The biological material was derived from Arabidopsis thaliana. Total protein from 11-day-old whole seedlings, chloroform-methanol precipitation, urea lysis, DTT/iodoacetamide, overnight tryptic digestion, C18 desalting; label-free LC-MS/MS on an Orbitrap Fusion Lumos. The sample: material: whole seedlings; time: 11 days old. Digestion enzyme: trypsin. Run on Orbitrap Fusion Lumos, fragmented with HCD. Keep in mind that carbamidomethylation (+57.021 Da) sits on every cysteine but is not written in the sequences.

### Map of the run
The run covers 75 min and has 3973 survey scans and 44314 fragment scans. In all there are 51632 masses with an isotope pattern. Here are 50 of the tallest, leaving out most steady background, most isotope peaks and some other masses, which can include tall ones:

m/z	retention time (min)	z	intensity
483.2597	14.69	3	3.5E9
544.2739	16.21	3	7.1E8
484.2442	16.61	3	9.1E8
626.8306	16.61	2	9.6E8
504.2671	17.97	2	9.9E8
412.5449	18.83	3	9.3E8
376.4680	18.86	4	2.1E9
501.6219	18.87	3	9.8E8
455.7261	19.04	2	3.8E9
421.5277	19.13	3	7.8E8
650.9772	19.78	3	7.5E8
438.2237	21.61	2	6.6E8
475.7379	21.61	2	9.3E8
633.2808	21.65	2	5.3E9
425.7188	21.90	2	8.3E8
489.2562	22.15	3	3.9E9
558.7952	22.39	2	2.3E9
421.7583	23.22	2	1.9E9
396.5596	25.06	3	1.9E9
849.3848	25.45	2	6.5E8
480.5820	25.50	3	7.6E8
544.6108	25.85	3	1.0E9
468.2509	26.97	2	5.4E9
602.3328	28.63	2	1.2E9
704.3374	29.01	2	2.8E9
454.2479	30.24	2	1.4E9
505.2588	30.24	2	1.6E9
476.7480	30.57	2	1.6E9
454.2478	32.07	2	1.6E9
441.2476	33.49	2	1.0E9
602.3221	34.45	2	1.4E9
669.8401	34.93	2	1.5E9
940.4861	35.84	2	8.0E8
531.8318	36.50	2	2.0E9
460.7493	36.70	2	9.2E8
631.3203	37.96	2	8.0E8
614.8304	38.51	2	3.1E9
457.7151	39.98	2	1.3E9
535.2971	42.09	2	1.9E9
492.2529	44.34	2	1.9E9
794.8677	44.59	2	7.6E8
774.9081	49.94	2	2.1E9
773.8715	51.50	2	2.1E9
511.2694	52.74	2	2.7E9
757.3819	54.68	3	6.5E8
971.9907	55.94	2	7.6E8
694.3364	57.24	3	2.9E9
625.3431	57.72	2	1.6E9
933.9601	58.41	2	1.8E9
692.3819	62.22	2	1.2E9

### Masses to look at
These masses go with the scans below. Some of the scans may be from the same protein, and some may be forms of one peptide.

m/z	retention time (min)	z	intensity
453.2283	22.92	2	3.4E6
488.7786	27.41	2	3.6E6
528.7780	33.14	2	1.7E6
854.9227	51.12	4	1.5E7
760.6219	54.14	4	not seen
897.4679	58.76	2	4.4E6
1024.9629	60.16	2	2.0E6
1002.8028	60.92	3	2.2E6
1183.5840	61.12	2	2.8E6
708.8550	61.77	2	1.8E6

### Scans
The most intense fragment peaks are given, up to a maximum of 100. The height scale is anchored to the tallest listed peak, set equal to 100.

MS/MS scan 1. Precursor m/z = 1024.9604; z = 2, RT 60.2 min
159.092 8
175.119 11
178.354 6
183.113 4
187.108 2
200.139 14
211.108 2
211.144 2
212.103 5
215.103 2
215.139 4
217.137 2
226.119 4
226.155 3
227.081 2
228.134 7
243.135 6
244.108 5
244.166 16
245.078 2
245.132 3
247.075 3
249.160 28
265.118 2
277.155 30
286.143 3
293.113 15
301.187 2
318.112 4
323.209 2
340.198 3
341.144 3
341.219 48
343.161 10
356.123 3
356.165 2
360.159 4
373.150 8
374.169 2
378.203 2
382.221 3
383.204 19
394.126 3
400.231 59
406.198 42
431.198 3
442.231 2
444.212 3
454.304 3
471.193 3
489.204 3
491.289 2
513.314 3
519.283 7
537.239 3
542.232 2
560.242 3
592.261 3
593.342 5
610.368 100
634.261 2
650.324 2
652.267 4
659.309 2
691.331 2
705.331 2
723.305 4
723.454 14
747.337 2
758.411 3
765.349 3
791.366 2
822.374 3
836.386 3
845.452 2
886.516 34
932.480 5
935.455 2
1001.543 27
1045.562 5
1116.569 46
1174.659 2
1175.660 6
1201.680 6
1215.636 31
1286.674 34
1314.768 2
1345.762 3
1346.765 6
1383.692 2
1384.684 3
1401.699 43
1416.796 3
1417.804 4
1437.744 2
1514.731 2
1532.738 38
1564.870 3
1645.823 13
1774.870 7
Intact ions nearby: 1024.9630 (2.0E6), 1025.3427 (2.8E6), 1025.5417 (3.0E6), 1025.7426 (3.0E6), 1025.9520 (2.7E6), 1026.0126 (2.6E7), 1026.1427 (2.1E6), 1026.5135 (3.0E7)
Peak annotations:
| m/z | ion |
|---|---|
| 244.166 | y2 |
| 341.219 | y3 |
| 454.304 | y4 |
| 244.108 | b2 |
| 373.150 | b3 |
| 226.155 | y2-18 |
| 323.209 | y3-18 |
| 159.092 | Imm-W |
ID: WGEMDEDEDLDFLLPPK
Match confidence: 90%

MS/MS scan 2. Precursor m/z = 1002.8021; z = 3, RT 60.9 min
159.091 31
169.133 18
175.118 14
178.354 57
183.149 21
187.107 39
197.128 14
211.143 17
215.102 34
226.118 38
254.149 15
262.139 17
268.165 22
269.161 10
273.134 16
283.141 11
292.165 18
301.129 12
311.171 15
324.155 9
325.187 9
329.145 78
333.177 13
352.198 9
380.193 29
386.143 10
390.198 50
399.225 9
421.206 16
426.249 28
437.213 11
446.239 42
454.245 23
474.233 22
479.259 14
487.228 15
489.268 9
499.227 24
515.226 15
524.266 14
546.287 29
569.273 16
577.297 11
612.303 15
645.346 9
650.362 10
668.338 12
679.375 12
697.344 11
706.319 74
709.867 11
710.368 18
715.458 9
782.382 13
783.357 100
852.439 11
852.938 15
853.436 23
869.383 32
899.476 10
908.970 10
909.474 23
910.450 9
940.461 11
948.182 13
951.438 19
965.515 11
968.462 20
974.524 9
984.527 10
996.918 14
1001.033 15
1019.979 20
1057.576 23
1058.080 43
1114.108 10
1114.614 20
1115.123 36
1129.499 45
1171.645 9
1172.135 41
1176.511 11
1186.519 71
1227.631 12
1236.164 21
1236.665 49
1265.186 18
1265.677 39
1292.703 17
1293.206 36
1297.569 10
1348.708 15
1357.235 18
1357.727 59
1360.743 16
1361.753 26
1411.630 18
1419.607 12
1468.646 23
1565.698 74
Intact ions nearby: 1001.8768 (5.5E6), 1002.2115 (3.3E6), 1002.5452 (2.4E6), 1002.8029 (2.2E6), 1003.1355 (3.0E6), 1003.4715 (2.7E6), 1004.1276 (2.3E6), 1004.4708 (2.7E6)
Peak annotations:
| m/z | ion |
|---|---|
| 262.139 | y2 |
| 333.177 | y3 |
| 390.198 | y4 |
| 489.268 | y5 |
| 546.287 | y6 |
| 706.319 | y7 |
| 869.383 | y8 |
| 1129.499 | y10 |
| 1186.519 | y11 |
| 1411.630 | y13 |
| 1468.646 | y14 |
| 1565.698 | y15 |
| 783.357 | y15^2+ |
| 1019.979 | y20^2+ |
| 215.102 | b2 |
| 329.145 | b3 |
| 515.226 | b4 |
| 782.382 | b7 |
| 968.462 | b8 |
| 951.438 | b8-17 |
| 187.107 | a2 |
| 487.228 | a4 |
| 940.461 | a8 |
| 254.149 | int PVG |
| 268.165 | int PIG |
| 283.141 | int GPQ |
| 311.171 | int PVGG |
| 380.193 | int PGPQ |
| 437.213 | int PGPQG |
| 454.245 | int WPIG |
| 474.233 | int PVGGY |
| 650.362 | int PIGWPV |
| 159.091 | Imm-W |
ID: DVNWPIGWPVGGYPGPQGPYYCGVGADK
Match confidence: 99%

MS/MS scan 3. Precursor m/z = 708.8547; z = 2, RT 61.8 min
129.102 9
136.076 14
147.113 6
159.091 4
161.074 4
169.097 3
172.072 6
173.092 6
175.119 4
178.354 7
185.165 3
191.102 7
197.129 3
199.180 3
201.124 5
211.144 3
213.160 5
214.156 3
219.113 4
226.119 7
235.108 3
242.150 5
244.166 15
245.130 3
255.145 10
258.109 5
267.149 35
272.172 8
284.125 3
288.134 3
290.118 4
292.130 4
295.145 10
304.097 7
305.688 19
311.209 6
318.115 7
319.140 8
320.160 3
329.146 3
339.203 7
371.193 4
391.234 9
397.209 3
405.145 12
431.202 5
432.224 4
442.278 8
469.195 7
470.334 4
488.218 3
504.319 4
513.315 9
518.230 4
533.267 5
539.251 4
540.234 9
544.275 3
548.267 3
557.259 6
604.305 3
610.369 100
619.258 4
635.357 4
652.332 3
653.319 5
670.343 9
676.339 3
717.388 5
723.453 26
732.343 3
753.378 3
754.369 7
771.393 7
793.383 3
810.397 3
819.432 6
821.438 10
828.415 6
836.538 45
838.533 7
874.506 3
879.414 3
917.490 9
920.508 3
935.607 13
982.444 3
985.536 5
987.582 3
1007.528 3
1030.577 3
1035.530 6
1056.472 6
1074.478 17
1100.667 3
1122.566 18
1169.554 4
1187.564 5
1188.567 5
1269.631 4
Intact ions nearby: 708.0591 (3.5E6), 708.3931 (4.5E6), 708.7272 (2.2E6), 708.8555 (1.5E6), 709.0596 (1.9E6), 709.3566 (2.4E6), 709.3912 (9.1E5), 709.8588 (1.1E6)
Peak annotations:
| m/z | ion |
|---|---|
| 147.113 | y1 |
| 244.166 | y2 |
| 391.234 | y3 |
| 504.319 | y4 |
| 635.357 | y5 |
| 821.438 | y6 |
| 920.508 | y7 |
| 1035.530 | y8 |
| 1122.566 | y9 |
| 1269.631 | y10 |
| 295.145 | b2 |
| 129.102 | y1-18 |
| 267.149 | a2 |
| 159.091 | Imm-W |
ID: FFSDVWMLFPK
Match confidence: 99%
Apparently also in the isolation window: QLEDALTGMDLVIIPAGIPR (3+, m/z 708.06): y1 175.119, b2 242.150, y2 272.172, b3 371.193, y4 442.278, y5 513.315, b5 557.259, y6 610.369, b6 670.343, y7 723.453, b7 771.393, b8 828.415, y8 836.538, y9 935.607, b10 1074.478, b11 1187.564

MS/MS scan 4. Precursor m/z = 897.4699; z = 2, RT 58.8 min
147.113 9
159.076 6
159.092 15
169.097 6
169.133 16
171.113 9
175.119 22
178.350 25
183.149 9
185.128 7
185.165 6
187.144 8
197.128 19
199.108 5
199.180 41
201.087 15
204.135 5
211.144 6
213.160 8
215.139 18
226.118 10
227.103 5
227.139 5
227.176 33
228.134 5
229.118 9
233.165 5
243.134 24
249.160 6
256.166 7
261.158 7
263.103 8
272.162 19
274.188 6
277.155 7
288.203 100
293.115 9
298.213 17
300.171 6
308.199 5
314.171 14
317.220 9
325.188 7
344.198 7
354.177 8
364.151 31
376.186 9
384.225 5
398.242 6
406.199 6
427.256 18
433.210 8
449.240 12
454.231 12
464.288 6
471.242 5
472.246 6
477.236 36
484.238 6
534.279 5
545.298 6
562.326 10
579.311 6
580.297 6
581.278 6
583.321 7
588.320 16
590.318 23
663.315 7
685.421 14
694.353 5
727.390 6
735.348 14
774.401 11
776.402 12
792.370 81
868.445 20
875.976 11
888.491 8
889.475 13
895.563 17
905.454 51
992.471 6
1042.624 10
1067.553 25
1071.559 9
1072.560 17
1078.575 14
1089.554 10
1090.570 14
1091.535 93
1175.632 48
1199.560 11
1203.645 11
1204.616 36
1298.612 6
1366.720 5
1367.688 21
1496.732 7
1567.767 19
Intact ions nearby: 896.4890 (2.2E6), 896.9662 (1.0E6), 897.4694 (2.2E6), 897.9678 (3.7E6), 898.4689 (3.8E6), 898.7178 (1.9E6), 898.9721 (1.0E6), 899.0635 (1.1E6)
Peak annotations:
| m/z | ion |
|---|---|
| 175.119 | y1 |
| 288.203 | y2 |
| 534.279 | y4 |
| 735.348 | y7 |
| 792.370 | y8 |
| 905.454 | y9 |
| 1091.535 | y10 |
| 1204.616 | y11 |
| 1367.688 | y12 |
| 1496.732 | y13 |
| 1567.767 | y14 |
| 227.176 | b2 |
| 298.213 | b3 |
| 427.256 | b4 |
| 590.318 | b5 |
| 889.475 | b7 |
| 1203.645 | b11 |
| 199.180 | a2 |
| 562.326 | a5 |
| 171.113 | int IG |
| 185.128 | int IA |
| 201.087 | int AE |
| 228.134 | int IGG |
| 229.118 | int DI |
| 249.160 | int YI-28 |
| 277.155 | int YI |
| 293.115 | int EY |
| 300.171 | int IW |
| 314.171 | int IAE |
| 364.151 | int AEY |
| 406.199 | int EYI |
| 477.236 | int IAEY |
| 159.092 | Imm-W |
ID: IIAEYIWIGGSGMDIR
Match confidence: 99%

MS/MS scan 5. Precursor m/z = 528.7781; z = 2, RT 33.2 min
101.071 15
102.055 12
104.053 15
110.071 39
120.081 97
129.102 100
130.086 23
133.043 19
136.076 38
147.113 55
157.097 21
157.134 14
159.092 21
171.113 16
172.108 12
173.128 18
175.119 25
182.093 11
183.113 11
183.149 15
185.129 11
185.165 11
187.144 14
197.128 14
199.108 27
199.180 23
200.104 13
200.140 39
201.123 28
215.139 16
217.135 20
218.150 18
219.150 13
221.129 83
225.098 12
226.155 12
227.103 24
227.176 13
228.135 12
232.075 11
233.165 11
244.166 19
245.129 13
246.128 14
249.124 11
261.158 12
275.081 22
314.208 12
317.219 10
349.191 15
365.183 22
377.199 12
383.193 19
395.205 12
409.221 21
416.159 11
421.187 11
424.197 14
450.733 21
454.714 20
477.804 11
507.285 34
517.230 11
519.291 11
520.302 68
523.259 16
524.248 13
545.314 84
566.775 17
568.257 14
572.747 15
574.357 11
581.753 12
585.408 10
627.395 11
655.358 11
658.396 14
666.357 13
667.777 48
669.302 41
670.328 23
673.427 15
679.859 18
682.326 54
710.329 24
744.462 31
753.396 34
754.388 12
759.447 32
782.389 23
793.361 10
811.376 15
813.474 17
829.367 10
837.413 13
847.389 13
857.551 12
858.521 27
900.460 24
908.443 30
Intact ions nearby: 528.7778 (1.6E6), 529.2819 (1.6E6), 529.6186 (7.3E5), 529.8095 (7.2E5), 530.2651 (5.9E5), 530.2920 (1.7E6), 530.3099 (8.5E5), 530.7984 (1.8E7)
Peak annotations:
| m/z | ion |
|---|---|
| 147.113 | y1 |
| 218.150 | y2 |
| 317.219 | y3 |
| 666.357 | y6 |
| 753.396 | y7 |
| 377.199 | y7^2+ |
| 900.460 | y8 |
| 450.733 | y8^2+ |
| 157.097 | b1 |
| 130.086 | y1-17 |
| 200.140 | y2-18 |
| 201.123 | y2-17 |
| 129.102 | a1 |
| 383.193 | int PDVA |
| 110.071 | Imm-H |
| 120.081 | Imm-F |
ID: [+43.0058]-IFSHPDVAK
Match confidence: 75%
Could also be: something else (25%)

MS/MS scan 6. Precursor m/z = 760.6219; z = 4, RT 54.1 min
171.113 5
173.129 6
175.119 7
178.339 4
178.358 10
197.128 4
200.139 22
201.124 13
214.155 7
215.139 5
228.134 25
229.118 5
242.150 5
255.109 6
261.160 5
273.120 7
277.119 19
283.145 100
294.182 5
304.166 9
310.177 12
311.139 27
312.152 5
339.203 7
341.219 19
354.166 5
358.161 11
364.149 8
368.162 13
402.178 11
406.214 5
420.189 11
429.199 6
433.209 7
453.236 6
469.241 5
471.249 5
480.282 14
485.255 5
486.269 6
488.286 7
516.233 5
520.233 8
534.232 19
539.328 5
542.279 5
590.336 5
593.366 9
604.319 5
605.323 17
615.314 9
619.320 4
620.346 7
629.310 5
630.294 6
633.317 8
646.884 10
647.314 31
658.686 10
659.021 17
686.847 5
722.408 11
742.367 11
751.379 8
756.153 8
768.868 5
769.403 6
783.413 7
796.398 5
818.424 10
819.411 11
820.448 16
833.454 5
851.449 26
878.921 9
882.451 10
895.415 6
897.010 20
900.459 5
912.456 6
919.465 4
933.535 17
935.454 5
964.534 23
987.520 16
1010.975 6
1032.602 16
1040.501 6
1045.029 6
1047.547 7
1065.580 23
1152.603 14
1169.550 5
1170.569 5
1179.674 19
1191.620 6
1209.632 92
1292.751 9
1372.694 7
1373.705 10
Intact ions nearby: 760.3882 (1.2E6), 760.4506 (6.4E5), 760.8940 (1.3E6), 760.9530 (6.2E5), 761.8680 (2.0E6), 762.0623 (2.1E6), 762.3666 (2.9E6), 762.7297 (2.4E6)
Peak annotations:
| m/z | ion |
|---|---|
| 406.214 | y3 |
| 620.346 | y5 |
| 783.413 | y6 |
| 912.456 | y7 |
| 1040.501 | y8 |
| 1169.550 | y9 |
| 261.160 | b2 |
| 485.255 | b4 |
| 796.398 | b7 |
| 768.868 | b13^2+ |
| 878.921 | b15^2+ |
| 935.454 | b16^2+ |
| 895.415 | y7-17 |
| 633.317 | y10-17^2+ |
ID: IFSHPDVAKEEPWYGIEQEYTLMQK with an M+1 precursor
Match confidence: 90%

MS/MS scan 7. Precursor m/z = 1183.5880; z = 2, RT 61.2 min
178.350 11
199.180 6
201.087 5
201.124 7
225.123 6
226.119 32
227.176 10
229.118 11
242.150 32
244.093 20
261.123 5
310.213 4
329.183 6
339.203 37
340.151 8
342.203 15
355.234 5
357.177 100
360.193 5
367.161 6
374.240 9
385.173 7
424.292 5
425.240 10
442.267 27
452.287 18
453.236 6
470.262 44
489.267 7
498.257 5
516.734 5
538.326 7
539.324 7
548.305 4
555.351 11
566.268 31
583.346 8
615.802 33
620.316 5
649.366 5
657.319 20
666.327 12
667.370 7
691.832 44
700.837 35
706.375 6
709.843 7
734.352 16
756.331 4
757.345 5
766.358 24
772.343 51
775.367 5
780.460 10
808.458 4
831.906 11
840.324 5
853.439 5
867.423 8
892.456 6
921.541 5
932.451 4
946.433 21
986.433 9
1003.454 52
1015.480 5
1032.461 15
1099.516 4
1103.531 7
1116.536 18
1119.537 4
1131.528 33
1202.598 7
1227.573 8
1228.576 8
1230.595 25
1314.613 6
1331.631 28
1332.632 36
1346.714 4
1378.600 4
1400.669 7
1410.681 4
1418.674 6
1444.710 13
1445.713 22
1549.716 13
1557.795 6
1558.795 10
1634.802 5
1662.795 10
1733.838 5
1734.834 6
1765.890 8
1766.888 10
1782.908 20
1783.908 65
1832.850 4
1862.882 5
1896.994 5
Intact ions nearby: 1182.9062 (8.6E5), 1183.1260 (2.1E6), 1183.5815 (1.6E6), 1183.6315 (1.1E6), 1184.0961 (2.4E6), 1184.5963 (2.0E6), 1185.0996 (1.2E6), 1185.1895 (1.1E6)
Peak annotations:
| m/z | ion |
|---|---|
| 657.319 | b6 |
| 772.343 | b7 |
| 1032.461 | b9 |
| 1131.528 | b10 |
| 1230.595 | b11 |
| 615.802 | b11^2+ |
| 666.327 | b12^2+ |
| 1418.674 | b13 |
| 709.843 | b13^2+ |
| 1549.716 | b14 |
| 775.367 | b14^2+ |
| 1662.795 | b15 |
| 831.906 | b15^2+ |
| 1733.838 | b16 |
| 867.423 | b16^2+ |
| 1862.882 | b17 |
| 1314.613 | b12-17 |
| 1400.669 | b13-18 |
| 700.837 | b13-18^2+ |
| 766.358 | b14-18^2+ |
| 1103.531 | a10 |
| 1202.598 | a11 |
| 1634.802 | a15 |
| 360.193 | int PYV |
| 1734.834 | b16 isotope |
ID: RPASNMDPYVVTSMIAETTILG
Match confidence: 99%
Apparently also in the isolation window: LQDILPQIISQLGPDNMDNLK (2+, m/z 1183.12): b2 242.150, b3 357.177, y3 374.240, b4 470.262, y4 489.267, b5 583.346, y6 734.352, b7 808.458, b8 921.541, y8 946.433, y9 1003.454, y10 1116.536, y12 1331.631, y13 1444.710, y14 1557.795, y16 1782.908

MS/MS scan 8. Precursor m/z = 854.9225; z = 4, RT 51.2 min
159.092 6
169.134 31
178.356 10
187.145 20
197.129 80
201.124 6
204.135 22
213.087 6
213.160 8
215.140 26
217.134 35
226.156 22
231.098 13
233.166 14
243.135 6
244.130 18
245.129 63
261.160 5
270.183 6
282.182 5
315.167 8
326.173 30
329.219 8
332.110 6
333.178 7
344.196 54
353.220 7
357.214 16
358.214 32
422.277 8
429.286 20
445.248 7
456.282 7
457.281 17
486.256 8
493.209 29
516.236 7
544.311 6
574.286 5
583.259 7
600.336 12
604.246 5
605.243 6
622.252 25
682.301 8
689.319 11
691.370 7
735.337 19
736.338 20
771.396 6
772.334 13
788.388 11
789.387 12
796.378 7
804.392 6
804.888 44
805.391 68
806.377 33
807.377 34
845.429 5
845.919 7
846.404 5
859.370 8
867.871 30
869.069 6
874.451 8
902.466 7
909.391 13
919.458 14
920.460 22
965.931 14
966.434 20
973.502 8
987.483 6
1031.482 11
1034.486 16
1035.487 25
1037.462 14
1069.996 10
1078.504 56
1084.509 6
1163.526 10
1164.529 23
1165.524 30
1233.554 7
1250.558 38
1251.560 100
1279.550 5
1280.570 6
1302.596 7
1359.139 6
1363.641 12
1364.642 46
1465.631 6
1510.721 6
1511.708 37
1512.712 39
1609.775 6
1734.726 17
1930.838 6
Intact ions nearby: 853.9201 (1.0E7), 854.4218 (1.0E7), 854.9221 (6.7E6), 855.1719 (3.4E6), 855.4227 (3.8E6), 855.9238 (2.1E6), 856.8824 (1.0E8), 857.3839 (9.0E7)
Peak annotations:
| m/z | ion |
|---|---|
| 772.334 | y6 |
| 909.391 | y7 |
| 1037.462 | y9 |
| 1165.524 | y11 |
| 583.259 | y11^2+ |
| 1279.550 | y12 |
| 1465.631 | y13 |
| 1734.726 | y16 |
| 867.871 | y16^2+ |
| 1930.838 | y18 |
| 965.931 | y18^2+ |
| 1078.504 | y20^2+ |
| 1302.596 | y24^2+ |
| 1359.139 | y25^2+ |
| 987.483 | y28^3+ |
| 215.140 | b2 |
| 159.092 | y3-18^2+ |
| 859.370 | y16-17^2+ |
| 1069.996 | y20-17^2+ |
| 197.129 | b2-18 |
| 326.173 | b3-18 |
| 187.145 | a2 |
| 244.130 | int SGV |
| 270.183 | int GVI |
| 357.214 | int ISGV |
| 422.277 | int PKPV |
| 966.434 | y18^2+ isotope |
ID: ITEISGVIVSFDPKPVPGDWNGAGAHCNYSTK
Match confidence: 90%
Apparently also in the isolation window: VPFISEDIALECEGK (2+, m/z 853.92): y2 204.135, y3 333.178, b3 344.196, b4 457.281, y4 493.209, b5 544.311, y5 622.252, y6 735.337, b7 788.388, y7 806.377, y8 919.458, y9 1034.486, y10 1163.526, y11 1250.558, y12 1363.641, y13 1510.721

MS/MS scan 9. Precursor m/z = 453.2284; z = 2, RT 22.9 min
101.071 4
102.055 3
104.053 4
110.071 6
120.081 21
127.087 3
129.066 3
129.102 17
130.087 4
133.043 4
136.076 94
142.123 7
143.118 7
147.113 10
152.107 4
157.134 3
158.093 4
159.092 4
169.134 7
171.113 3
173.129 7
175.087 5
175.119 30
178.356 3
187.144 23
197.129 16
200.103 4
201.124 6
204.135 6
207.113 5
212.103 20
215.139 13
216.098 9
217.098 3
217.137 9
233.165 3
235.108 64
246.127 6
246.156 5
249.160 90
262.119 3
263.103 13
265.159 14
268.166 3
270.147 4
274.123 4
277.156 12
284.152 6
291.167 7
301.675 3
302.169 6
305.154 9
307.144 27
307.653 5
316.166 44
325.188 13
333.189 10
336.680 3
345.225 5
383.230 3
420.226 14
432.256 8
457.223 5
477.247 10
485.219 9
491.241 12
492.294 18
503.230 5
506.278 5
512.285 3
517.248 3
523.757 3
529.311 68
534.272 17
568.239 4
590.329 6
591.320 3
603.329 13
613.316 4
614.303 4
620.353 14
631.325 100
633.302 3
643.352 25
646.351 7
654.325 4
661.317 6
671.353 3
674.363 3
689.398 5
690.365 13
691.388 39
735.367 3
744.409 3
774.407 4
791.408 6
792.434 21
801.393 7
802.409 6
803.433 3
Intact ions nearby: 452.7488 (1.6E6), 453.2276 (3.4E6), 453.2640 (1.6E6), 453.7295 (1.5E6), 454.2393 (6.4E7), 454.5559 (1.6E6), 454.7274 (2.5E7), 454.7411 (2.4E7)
Peak annotations:
| m/z | ion |
|---|---|
| 175.119 | y1 |
| 671.353 | y5 |
| 235.108 | b2 |
| 158.093 | y1-17 |
| 654.325 | y5-17 |
| 217.098 | b2-18 |
| 207.113 | a2 |
| 136.076 | Imm-Y |
ID: YAYIYGR
Match confidence: 20%
Could also be: NGEKGLCK (10%); something else (70%)

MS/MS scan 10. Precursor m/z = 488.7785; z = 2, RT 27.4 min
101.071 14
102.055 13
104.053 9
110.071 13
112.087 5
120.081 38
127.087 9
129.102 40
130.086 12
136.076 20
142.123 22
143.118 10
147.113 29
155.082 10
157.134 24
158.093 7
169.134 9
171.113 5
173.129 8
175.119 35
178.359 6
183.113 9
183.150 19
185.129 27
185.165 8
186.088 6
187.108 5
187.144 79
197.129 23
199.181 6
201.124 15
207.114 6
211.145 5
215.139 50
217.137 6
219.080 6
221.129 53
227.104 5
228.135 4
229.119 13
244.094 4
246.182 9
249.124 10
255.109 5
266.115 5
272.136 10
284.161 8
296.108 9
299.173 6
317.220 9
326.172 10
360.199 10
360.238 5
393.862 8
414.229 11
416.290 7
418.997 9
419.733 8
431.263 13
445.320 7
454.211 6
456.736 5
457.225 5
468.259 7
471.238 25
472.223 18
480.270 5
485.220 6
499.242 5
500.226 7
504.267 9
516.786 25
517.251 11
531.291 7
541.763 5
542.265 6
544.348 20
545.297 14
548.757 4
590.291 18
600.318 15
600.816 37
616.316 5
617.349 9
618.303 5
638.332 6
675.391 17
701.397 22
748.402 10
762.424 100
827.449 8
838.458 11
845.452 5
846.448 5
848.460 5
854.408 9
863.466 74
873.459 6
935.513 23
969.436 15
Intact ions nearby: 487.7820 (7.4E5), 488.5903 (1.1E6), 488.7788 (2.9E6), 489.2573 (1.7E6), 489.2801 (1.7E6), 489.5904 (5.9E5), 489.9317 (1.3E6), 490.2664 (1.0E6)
Peak annotations:
| m/z | ion |
|---|---|
| 147.113 | y1 |
| 246.182 | y2 |
| 317.220 | y3 |
| 431.263 | y4 |
| 544.348 | y5 |
| 675.391 | y6 |
| 762.424 | y7 |
| 863.466 | y8 |
| 215.139 | b2 |
| 129.102 | y1-18 |
| 130.086 | y1-17 |
| 414.229 | y4-17 |
| 845.452 | y8-18 |
| 846.448 | y8-17 |
| 197.129 | b2-18 |
| 284.161 | b3-18 |
| 187.144 | a2 |
| 480.270 | precursor-17^2+ |
| 299.173 | int LNA |
| 104.053 | Imm-M |
ID: ITSMLNAVK
Match confidence: 99%

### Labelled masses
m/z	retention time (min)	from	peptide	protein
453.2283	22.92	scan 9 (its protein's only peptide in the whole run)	YAYIYGR (only a guess)	non-specific serine/threonine protein kinase (A0A7G2EMW4), if the peptide is right (rests on one peptide)
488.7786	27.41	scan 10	ITSMLNAVK	At3g28290
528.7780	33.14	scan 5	[+43.0058]-IFSHPDVAK (uncertain)	GLN1-3, if the peptide is right
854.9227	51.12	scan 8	ITEISGVIVSFDPKPVPGDWNGAGAHCNYSTK	GLN1-3
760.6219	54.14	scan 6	IFSHPDVAKEEPWYGIEQEYTLMQK with an M+1 precursor	GLN1-3
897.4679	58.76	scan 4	IIAEYIWIGGSGMDIR	GLN1-3 (or a close relative)
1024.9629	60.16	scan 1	WGEMDEDEDLDFLLPPK	EIF3G1
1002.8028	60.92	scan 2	DVNWPIGWPVGGYPGPQGPYYCGVGADK	GLN1-3
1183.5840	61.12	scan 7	RPASNMDPYVVTSMIAETTILG	GLN1-3
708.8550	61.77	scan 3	FFSDVWMLFPK	VTE3

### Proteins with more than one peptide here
- Scans 2, 4, 6, 7 and 8: 5 peptides of Glutamine synthetase cytosolic isozyme 1-3 (GLN1-3, Q9LVI8). These scans cover residues 19-34, 113-165, 224-255 and 333-354 of its 354 residues. 1 of the peptides could also come from a close relative. Scan 5 may belong here too.